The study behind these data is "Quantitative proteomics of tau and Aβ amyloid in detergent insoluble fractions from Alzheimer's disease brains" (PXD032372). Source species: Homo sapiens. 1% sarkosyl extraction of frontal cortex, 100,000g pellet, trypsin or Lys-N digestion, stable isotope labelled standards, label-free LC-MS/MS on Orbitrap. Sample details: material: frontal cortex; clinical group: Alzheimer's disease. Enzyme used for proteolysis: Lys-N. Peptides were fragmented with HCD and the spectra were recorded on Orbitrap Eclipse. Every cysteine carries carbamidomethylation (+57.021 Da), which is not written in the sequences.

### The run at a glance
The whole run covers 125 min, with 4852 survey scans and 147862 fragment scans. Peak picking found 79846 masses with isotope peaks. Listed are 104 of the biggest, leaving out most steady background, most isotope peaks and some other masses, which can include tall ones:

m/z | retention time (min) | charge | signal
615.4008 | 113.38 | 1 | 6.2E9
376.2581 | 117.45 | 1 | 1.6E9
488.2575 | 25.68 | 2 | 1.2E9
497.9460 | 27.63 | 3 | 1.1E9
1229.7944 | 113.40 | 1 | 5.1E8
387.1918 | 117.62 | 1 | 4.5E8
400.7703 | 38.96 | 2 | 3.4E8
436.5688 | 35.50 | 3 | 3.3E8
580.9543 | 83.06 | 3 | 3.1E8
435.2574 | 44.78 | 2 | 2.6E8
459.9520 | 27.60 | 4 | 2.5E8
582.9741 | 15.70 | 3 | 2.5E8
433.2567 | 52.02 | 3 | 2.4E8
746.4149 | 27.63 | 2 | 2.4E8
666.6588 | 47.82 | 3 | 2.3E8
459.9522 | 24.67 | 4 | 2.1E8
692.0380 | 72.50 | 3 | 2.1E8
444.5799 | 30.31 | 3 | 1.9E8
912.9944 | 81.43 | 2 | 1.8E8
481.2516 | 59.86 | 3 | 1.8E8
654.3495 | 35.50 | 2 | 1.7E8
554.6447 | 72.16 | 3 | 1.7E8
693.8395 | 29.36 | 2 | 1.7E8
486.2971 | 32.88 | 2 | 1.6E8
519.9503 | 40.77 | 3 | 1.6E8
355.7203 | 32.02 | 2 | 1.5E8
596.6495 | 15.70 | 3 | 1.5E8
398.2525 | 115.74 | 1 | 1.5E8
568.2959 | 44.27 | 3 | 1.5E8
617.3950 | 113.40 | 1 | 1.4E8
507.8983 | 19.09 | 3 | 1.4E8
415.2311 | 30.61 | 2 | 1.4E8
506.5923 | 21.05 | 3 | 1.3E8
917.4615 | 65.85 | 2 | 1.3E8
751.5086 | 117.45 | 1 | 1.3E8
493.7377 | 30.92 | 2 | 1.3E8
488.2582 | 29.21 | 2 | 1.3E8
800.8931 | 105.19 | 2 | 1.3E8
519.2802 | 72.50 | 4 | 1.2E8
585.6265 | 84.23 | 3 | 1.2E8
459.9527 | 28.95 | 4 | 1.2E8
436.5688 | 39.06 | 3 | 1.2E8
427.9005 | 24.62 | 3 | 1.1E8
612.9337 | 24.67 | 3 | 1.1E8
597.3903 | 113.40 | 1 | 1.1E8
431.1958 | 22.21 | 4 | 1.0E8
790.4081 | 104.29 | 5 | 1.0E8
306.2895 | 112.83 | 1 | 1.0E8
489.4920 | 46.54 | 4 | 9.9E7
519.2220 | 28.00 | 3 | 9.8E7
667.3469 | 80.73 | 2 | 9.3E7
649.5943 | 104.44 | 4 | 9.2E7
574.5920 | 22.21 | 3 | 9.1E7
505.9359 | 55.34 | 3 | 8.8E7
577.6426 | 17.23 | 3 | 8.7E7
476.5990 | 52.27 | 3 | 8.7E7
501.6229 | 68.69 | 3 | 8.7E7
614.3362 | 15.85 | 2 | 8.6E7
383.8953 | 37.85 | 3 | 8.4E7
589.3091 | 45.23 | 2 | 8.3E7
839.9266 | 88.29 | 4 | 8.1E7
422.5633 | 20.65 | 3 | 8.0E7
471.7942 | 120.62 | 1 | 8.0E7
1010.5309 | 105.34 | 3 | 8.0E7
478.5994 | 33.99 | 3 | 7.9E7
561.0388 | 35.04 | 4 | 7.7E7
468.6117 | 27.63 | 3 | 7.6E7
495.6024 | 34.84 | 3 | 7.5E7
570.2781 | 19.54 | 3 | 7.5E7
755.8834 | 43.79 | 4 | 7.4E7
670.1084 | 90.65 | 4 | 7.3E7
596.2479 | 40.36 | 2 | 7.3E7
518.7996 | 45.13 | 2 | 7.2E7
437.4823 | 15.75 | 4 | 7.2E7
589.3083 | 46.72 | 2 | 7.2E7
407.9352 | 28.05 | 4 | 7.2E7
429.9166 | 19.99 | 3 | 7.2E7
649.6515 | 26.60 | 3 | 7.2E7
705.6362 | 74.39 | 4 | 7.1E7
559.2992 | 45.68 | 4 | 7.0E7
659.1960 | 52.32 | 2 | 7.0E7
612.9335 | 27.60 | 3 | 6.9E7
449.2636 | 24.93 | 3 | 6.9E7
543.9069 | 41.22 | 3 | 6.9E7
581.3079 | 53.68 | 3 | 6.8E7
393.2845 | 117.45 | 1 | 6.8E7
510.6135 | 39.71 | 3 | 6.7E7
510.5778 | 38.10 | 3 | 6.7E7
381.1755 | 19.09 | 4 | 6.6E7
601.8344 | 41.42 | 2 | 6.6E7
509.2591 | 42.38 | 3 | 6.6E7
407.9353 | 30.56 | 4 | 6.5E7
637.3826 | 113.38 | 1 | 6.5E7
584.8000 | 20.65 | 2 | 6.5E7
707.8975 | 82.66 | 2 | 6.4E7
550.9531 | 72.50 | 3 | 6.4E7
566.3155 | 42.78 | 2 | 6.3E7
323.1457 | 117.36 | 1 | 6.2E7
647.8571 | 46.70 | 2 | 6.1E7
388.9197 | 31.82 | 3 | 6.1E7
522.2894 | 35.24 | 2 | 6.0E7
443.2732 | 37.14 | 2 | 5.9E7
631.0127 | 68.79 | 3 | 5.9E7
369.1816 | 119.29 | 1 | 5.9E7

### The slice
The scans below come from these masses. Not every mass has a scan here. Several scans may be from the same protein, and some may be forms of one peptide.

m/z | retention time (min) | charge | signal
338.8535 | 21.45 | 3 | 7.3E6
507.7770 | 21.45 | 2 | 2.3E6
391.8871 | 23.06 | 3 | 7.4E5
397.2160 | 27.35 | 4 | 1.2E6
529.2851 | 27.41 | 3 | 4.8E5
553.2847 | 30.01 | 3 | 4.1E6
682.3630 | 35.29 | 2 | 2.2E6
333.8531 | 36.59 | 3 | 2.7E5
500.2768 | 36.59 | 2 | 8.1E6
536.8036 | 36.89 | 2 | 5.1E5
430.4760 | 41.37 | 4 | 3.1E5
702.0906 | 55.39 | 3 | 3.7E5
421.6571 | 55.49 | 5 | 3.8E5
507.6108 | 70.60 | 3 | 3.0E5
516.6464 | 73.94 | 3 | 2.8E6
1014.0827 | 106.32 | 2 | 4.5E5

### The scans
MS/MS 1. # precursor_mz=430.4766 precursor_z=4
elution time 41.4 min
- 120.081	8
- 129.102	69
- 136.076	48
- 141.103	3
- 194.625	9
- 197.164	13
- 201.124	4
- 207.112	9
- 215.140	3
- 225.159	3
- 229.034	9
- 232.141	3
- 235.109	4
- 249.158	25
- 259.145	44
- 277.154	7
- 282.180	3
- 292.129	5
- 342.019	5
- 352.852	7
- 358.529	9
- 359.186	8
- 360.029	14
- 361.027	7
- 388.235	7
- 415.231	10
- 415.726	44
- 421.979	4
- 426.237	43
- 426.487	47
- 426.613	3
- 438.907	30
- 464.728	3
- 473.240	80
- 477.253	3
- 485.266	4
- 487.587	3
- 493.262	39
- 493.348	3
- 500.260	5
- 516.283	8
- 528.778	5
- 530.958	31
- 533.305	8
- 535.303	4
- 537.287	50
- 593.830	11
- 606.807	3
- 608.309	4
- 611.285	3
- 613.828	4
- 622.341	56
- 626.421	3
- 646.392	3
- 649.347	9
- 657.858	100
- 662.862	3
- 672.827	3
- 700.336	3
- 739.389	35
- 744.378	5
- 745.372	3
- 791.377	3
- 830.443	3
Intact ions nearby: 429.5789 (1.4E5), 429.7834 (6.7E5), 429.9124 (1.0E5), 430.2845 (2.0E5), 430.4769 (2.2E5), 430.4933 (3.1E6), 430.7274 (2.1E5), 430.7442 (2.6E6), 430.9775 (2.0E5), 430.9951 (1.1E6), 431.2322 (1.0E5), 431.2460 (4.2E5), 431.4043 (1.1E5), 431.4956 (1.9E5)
Explained peaks: -
Sequence: unidentified

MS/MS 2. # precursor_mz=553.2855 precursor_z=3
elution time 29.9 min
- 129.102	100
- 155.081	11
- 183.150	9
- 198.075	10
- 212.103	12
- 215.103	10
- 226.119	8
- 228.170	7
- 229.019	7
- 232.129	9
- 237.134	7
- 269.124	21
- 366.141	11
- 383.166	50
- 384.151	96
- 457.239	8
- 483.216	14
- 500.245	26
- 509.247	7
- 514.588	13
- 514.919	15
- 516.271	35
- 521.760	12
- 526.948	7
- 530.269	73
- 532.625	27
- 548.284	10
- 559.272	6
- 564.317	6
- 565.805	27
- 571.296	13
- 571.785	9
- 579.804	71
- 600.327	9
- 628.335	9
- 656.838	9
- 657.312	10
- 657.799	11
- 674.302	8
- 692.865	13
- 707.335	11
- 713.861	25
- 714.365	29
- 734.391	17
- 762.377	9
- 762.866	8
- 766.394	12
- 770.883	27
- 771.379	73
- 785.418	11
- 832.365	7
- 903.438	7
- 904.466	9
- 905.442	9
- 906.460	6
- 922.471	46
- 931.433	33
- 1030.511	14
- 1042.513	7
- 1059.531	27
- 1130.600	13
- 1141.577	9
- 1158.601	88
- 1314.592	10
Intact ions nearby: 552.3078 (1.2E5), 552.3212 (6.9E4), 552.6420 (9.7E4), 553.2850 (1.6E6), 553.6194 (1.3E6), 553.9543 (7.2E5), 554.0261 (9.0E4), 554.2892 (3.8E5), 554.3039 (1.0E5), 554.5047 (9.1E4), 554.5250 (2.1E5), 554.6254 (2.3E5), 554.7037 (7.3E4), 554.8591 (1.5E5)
Explained peaks:
  232.129 y2 +NV
  500.245 y6
  228.170 b2 +KV
  785.418 b8
  922.471 b9 +H
  1059.531 b10 +H
  530.269 b10 2+
  1158.601 b11 +V
  579.804 b11 2+
  628.335 b12 2+ +P
  656.838 b13 2+ +G
  713.861 b15 2+ +GG
  770.883 b16 2+ +N
  215.103 y2-NH3
  483.216 y6-NH3
  707.335 y15-NH3 2+
  904.466 b9-H2O
  905.442 b9-NH3
  1042.513 b10-NH3
  521.760 b10-NH3 2+
  1141.577 b11-NH3
  571.296 b11-NH3 2+
  762.377 b16-NH3 2+
  1130.600 a11
  155.081 internal-PG
  212.103 internal-PGG
  237.134 internal-HV
  269.124 internal-PGGG
  383.166 internal-PGGGN
  714.365 b15 2+ M+1
Sequence: KVGSLDNAHHVPGGGNV
How sure: very strong
Protein: Microtubule-associated protein 2 (MAP2, P11137)

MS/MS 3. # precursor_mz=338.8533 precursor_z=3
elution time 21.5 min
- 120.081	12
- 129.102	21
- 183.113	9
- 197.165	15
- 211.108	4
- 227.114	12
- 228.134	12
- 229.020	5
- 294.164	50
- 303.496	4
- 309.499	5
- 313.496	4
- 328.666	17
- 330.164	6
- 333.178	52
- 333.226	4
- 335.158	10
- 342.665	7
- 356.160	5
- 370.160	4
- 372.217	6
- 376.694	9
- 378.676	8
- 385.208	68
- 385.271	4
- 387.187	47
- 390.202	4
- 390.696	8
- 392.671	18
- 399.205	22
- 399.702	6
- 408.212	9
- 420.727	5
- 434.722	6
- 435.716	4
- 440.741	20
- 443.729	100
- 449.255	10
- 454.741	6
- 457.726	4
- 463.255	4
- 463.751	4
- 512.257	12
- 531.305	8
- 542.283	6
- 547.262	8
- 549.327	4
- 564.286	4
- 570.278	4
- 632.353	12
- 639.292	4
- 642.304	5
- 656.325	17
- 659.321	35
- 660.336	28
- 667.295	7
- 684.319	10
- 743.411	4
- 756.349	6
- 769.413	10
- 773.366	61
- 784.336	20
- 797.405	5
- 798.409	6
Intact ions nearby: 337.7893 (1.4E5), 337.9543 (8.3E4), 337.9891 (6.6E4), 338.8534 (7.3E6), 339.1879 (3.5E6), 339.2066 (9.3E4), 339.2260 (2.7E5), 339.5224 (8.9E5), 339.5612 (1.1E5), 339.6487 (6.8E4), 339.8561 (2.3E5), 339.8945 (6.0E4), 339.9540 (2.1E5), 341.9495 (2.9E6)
Explained peaks:
  227.114 y2 +HA
  356.160 y3 +E
  512.257 y4 +R
  659.321 y5 +F
  330.164 y5 2+
  773.366 y6 +N
  387.187 y6 2+
  443.729 y7 2+ +L
  463.255 b7 2+
  642.304 y5-NH3
  756.349 y6-NH3
  378.676 y6-NH3 2+
  434.722 y7-H2O 2+
  454.741 b7-NH3 2+
  333.178 parent-NH3 3+
  228.134 internal-LN
  531.305 internal-LNFR
  547.262 internal-NFRE
  570.278 internal-FREH
  120.081 imm(F)
Sequence: KLNFREHA
How sure: very strong
Protein: Microtubule-associated protein 2 (MAP2, P11137)

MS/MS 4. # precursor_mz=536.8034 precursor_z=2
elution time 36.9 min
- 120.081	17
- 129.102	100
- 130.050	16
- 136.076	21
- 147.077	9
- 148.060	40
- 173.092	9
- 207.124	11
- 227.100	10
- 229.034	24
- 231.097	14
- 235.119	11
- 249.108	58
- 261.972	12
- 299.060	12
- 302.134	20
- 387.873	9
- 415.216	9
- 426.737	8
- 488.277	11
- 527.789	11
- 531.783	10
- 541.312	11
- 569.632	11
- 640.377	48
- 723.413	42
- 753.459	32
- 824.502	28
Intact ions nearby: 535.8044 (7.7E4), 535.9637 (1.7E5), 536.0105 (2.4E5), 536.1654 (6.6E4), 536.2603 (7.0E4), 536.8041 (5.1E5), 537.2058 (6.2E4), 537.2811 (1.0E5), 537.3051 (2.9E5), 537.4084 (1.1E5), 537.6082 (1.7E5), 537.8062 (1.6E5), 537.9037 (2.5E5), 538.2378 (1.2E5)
Explained peaks:
  148.060 y1 +E
  249.108 y2 +T
  541.312 b6
  640.377 b7 +V
  753.459 b8 +L
  824.502 b9 +A
  130.050 y1-H2O
  231.097 y2-H2O
  302.134 y3-H2O
  415.216 y4-H2O
  527.789 parent-H2O 2+
  173.092 internal-AT
Sequence: KAANGVVLATE
How sure: very strong
Protein: Proteasome subunit alpha type-2 (PSMA2, P25787)

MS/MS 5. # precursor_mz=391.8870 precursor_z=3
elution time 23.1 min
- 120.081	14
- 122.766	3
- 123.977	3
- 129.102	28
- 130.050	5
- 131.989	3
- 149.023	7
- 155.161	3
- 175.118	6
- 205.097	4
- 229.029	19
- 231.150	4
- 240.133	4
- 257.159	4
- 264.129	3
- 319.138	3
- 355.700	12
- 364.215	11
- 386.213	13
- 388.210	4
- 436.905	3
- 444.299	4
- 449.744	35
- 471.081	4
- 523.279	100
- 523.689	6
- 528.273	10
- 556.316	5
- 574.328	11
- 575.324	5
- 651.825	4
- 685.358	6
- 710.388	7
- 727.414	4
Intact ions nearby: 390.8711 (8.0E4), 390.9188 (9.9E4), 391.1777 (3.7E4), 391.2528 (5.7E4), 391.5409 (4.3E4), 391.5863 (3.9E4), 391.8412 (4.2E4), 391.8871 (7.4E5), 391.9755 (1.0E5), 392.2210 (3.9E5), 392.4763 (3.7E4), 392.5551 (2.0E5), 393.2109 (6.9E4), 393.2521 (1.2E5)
Explained peaks:
  175.118 y1 +R
  444.299 y3 +RL
  727.414 y6 +PGE
  364.215 y6 2+
  449.744 y8 2+ +GN
  523.279 y9 2+ +F
  556.316 y4-NH3
  710.388 y6-NH3
  355.700 y6-NH3 2+
  264.129 b5-NH3 2+
  386.213 parent-NH3 3+
  205.097 internal-FG
  319.138 internal-FGN
  120.081 imm(F)
Sequence: KFGNPGERLR
How sure: strong
Protein: Probable ATP-dependent RNA helicase DDX17 (DDX17, Q92841)

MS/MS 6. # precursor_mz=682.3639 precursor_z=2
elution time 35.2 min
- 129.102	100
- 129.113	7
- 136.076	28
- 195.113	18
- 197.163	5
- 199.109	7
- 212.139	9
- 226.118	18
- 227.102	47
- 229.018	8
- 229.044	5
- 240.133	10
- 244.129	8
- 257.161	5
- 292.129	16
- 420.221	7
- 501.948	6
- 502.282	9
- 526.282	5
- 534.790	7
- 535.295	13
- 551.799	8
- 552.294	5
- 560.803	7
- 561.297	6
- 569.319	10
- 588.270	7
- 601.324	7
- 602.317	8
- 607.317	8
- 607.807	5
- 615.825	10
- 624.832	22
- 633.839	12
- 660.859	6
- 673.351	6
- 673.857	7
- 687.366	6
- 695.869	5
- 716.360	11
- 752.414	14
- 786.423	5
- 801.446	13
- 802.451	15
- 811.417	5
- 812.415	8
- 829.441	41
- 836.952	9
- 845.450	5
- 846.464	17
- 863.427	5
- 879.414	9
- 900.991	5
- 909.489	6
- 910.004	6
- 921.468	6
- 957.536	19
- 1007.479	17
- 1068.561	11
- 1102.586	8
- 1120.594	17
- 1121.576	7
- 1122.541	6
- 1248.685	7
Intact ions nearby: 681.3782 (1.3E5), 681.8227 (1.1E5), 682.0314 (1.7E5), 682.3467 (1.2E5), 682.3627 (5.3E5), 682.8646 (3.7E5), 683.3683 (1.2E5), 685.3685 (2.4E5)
Explained peaks:
  244.129 y2 +QP
  1122.541 y10
  602.317 b6
  716.360 b7 +N
  829.441 b8 +I
  957.536 b9 +K
  1120.594 b10 +Y
  560.803 b10 2+
  624.832 b11 2+ +Q
  226.118 y2-H2O
  227.102 y2-NH3
  812.415 b8-NH3
  1102.586 b10-H2O
  551.799 b10-H2O 2+
  552.294 b10-NH3 2+
  615.825 b11-H2O 2+
  801.446 a8
  673.857 parent-NH3 2+
  420.221 internal-KYQ
  136.076 imm(Y)
Sequence: KIGSTDNIKYQP
How sure: very strong
Protein: Microtubule-associated protein 2 (MAP2, P11137)

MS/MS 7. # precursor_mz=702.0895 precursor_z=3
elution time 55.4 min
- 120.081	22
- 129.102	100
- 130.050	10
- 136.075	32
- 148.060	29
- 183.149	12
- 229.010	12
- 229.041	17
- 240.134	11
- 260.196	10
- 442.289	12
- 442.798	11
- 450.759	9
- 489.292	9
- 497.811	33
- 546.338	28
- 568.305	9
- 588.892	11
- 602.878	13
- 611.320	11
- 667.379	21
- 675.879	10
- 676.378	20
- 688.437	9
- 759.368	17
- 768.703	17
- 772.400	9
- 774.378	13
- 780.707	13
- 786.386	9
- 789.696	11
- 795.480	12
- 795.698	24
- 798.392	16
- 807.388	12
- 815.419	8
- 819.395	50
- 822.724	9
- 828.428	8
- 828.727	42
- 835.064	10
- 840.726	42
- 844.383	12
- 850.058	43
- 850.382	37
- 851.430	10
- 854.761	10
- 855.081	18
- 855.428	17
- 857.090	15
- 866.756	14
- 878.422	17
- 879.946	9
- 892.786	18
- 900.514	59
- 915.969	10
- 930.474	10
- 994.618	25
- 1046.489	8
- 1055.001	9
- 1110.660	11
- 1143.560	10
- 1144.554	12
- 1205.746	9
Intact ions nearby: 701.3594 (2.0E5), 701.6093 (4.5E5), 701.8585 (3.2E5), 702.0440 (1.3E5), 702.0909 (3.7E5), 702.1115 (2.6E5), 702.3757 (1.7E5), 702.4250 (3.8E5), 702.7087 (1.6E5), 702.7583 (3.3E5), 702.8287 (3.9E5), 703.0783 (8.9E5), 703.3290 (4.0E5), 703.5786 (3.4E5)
Explained peaks:
  688.437 y6
  900.514 y8 +PD
  450.759 y8 2+
  1110.660 y10 +PL
  994.618 b8
  497.811 b8 2+
  546.338 b9 2+ +P
  602.878 b10 2+ +L
  240.134 b2-NH3
  120.081 b2-H2O 2+
  489.292 b8-NH3 2+
Sequence: KQLRLINQPLPDLKNVKS
How sure: weak
Protein: Microtubule-associated protein 2 (MAP2, P11137), if the peptide is right

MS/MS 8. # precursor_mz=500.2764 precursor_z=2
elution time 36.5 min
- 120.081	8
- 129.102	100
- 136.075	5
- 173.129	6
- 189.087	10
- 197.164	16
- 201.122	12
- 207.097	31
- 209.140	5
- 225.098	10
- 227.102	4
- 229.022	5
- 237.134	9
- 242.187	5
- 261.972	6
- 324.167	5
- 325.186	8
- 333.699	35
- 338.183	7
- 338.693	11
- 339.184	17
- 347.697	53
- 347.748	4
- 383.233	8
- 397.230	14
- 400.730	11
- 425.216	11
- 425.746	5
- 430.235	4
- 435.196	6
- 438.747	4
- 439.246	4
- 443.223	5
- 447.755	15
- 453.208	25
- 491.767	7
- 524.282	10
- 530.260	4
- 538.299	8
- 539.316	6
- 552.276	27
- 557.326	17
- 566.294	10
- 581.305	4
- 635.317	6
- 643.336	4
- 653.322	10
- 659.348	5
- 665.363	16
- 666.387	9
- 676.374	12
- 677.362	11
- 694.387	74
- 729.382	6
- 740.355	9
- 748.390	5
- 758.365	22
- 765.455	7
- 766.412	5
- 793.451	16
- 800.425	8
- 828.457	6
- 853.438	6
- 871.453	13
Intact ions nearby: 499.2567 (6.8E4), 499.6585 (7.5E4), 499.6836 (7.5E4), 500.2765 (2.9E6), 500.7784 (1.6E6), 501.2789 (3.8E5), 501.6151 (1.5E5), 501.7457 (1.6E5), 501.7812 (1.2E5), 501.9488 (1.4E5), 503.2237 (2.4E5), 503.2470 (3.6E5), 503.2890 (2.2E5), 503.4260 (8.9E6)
Explained peaks:
  207.097 y2 +TS
  443.223 y4 +HV
  530.260 y5 +S
  643.336 y6 +L
  758.365 y7 +D
  871.453 y8 +I
  242.187 b2 +KI
  557.326 b5 +DLS
  694.387 b6 +H
  347.697 b6 2+
  793.451 b7 +V
  397.230 b7 2+
  447.755 b8 2+ +T
  189.087 y2-H2O
  425.216 y4-H2O
  740.355 y7-H2O
  853.438 y8-H2O
  539.316 b5-H2O
  676.374 b6-H2O
  677.362 b6-NH3
  338.693 b6-H2O 2+
  339.184 b6-NH3 2+
  438.747 b8-H2O 2+
  439.246 b8-NH3 2+
  666.387 a6
  765.455 a7
  491.767 parent-NH3 2+
  173.129 internal-LS-CO
  201.122 internal-LS
  209.140 internal-HV-CO
  225.098 internal-SH
  237.134 internal-HV
  324.167 internal-SHV
  338.183 internal-LSH
  453.208 internal-DLSH
Sequence: KIDLSHVTS
How sure: very strong
Protein: Microtubule-associated protein 2 (MAP2, P11137)

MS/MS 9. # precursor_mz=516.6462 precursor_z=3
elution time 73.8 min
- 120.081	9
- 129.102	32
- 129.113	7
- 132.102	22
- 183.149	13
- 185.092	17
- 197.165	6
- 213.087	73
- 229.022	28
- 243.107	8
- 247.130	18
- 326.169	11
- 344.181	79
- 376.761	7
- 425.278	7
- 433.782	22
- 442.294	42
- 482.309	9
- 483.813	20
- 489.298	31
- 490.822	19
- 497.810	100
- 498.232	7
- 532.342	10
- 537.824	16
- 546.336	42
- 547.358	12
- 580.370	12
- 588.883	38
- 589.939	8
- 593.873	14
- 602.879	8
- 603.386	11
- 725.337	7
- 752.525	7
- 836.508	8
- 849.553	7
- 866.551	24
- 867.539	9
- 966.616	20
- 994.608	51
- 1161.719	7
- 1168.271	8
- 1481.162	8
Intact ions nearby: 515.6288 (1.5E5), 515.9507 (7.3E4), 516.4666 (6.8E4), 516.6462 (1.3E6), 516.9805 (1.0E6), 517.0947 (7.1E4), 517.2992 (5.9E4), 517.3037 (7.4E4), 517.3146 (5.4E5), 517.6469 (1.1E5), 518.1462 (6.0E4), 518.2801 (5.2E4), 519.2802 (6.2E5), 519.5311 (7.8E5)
Explained peaks:
  132.102 y1 +L
  247.130 y2 +D
  344.181 y3 +P
  376.761 b6 2+
  866.551 b7 +N
  433.782 b7 2+
  994.608 b8 +Q
  497.810 b8 2+
  546.336 b9 2+ +P
  602.879 b10 2+ +L
  326.169 y3-H2O
  489.298 b8-NH3 2+
  537.824 b9-NH3 2+
  593.873 b10-H2O 2+
  966.616 a8
  185.092 internal-PD-CO
  213.087 internal-PD
  243.107 internal-NQ
  129.113 imm(R)
  603.386 b10 2+ M+1
Sequence: KQLRLINQPLPDL
How sure: very strong
Protein: Microtubule-associated protein 2 (MAP2, P11137)

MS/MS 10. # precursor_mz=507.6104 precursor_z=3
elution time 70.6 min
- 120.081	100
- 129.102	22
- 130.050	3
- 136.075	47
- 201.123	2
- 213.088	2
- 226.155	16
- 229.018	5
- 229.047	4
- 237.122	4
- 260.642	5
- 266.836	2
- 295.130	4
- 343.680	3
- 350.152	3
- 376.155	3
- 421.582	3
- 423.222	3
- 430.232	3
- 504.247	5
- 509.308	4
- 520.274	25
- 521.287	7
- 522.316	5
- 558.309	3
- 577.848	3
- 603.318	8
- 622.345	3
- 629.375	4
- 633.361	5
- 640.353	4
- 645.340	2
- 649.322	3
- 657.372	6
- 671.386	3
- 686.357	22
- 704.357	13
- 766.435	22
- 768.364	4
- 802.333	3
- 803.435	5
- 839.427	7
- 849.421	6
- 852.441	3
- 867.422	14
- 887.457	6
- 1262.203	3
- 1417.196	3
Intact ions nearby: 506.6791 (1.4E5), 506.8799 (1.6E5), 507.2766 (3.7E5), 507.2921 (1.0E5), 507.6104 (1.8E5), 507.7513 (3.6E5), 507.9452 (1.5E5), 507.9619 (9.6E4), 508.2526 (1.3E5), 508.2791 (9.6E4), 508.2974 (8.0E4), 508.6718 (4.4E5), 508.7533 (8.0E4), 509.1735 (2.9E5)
Explained peaks:
  295.130 y2 +FE
  423.222 y3 +K
  520.274 y4 +P
  260.642 y4 2+
  633.361 y5 +L
  849.421 y7 +SE
  129.102 b2 2+ +KK
  558.309 b4 +WD
  671.386 b5 +L
  887.457 b7 +SE
  130.050 y1-H2O
  201.123 internal-LS
  226.155 internal-PK
  120.081 imm(F)
Sequence: KKWDLSELPKFE picked at isotope +1
How sure: very strong
Protein: Probable ATP-dependent RNA helicase DDX17 (DDX17, Q92841)

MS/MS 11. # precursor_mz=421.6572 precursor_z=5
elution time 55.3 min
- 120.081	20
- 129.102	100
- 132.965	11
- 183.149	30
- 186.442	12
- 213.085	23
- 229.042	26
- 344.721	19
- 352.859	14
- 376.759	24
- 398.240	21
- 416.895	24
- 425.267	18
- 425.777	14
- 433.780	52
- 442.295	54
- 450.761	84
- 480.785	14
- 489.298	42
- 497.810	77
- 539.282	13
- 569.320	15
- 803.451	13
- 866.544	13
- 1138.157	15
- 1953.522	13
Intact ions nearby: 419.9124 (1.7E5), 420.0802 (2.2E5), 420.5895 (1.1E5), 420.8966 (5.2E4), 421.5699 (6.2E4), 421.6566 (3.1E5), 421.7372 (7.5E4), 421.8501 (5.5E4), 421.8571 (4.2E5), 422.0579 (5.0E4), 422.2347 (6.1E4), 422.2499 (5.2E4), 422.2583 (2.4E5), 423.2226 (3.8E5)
Compared with scan 9, the neutral mass is about 556.33 Da heavier. Shared peaks include that scan's b6 2+, b7, b7 2+ and b8 2+. Shifted by that mass: scan 9's y2 to 803.451 (y7 here).
Explained peaks:
  344.721 y6 2+
  803.451 y7 +D
  450.761 y8 2+ +P
  376.759 b6 2+
  866.544 b7 +N
  433.780 b7 2+
  497.810 b8 2+ +Q
  120.081 b2-H2O 2+
  425.267 b7-NH3 2+
  489.298 b8-NH3 2+
  213.085 internal-PD
Sequence: KQLRLINQPLPDLKNVKS
How sure: strong
Protein: Microtubule-associated protein 2 (MAP2, P11137)

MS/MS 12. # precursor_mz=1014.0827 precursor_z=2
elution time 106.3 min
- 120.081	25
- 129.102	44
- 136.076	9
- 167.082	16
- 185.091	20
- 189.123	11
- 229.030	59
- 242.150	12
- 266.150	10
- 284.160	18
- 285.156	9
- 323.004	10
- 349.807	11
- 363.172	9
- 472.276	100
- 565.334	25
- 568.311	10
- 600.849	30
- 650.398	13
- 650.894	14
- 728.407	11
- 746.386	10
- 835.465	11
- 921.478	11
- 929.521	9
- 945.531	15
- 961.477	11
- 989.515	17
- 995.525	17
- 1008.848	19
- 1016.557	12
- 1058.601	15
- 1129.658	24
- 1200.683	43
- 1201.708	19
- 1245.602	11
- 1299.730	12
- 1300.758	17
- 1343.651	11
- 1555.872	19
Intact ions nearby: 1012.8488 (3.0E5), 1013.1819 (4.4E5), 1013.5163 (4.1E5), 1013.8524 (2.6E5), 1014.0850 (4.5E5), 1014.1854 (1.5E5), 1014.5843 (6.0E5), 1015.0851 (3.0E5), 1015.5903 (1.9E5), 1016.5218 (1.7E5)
Explained peaks:
  189.123 y2 +GI
  472.276 y5 +PSV
  728.407 y9
  945.531 b8
  1129.658 b10 +LA
  565.334 b10 2+
  1200.683 b11 +A
  600.849 b11 2+
  650.398 b12 2+ +V
  1555.872 b16
  242.150 internal-AAV
  266.150 internal-PSV-H2O
  284.160 internal-PSV
  285.156 internal-VAGG
  136.076 imm(Y)
  650.894 b12 2+ M+1
Sequence: KLVQIEYALAAVAGGAPSVGI
How sure: strong
Protein: Proteasome subunit alpha type-2 (PSMA2, P25787)

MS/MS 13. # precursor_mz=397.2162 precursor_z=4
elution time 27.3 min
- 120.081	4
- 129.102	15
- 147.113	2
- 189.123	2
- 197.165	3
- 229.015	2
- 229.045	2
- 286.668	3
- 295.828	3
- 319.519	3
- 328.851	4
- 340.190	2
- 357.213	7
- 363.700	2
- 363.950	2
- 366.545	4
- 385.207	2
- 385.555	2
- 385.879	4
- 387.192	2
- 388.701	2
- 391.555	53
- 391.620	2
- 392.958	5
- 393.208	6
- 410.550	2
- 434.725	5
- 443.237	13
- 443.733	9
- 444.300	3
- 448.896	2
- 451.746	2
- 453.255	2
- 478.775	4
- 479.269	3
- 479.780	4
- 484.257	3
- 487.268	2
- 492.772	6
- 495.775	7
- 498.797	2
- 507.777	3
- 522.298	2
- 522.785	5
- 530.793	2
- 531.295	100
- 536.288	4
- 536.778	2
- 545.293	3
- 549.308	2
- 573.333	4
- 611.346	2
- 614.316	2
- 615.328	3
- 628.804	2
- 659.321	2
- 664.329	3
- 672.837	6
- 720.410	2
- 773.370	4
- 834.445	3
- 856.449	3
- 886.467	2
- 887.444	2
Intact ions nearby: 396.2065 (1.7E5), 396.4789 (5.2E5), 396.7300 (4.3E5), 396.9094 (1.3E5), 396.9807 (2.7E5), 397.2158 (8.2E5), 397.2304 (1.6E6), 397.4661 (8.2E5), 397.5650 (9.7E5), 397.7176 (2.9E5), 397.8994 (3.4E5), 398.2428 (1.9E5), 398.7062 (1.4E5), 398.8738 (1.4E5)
Against scan 3, this peptide measures about 571.30 Da heavier. Shared peaks include that scan's y5, y6, y6 2+ and y7 2+.
Explained peaks:
  659.321 y5
  773.370 y6 +N
  387.192 y6 2+
  886.467 y7 +L
  443.733 y7 2+
  507.777 y8 2+ +K
  615.328 y10 2+ +SQ
  410.550 y10 3+
  672.837 y11 2+ +D
  448.896 y11 3+
  357.213 b3 +KID
  434.725 y7-H2O 2+
  664.329 y11-NH3 2+
  340.190 b3-NH3
  392.958 parent-NH3 4+
  120.081 imm(F)
  393.208 parent-NH3 4+ M+1
Sequence: KIDSQKLNFREHA
How sure: very strong
Protein: Microtubule-associated protein 2 (MAP2, P11137)

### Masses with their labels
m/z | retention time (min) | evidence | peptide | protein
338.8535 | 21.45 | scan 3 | KLNFREHA | MAP2
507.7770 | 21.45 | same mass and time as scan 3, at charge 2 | KLNFREHA | MAP2
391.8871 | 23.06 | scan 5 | KFGNPGERLR | DDX17
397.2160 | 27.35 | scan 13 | KIDSQKLNFREHA | MAP2
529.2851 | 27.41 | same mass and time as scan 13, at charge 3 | KIDSQKLNFREHA | MAP2
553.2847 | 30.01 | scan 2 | KVGSLDNAHHVPGGGNV | MAP2
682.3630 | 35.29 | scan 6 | KIGSTDNIKYQP | MAP2
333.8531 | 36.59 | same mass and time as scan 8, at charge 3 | KIDLSHVTS | MAP2
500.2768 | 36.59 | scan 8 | KIDLSHVTS | MAP2
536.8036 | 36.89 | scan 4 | KAANGVVLATE | PSMA2
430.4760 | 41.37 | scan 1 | unknown | -
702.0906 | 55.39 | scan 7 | KQLRLINQPLPDLKNVKS (uncertain) | MAP2, if the peptide is right
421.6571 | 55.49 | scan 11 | KQLRLINQPLPDLKNVKS | MAP2
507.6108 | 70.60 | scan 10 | KKWDLSELPKFE picked at isotope +1 | DDX17
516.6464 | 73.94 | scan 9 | KQLRLINQPLPDL | MAP2
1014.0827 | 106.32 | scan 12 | KLVQIEYALAAVAGGAPSVGI | PSMA2

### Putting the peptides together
- Scans 2, 3, 6, 8, 9, 11 and 13: 7 peptides of Microtubule-associated protein 2 (MAP2, P11137). These scans cover residues 1658-1687, 1698-1706 and 1739-1768 of its 1827 residues. Scan 7 may belong here too.
- Scans 4 and 12: 2 peptides of Proteasome subunit alpha type-2 (PSMA2, P25787). These scans cover residues 18-49 of its 234 residues.
- Scans 5 and 10: 2 peptides of Probable ATP-dependent RNA helicase DDX17 (DDX17, Q92841). These scans cover residues 109-118 and 120-131 of its 729 residues.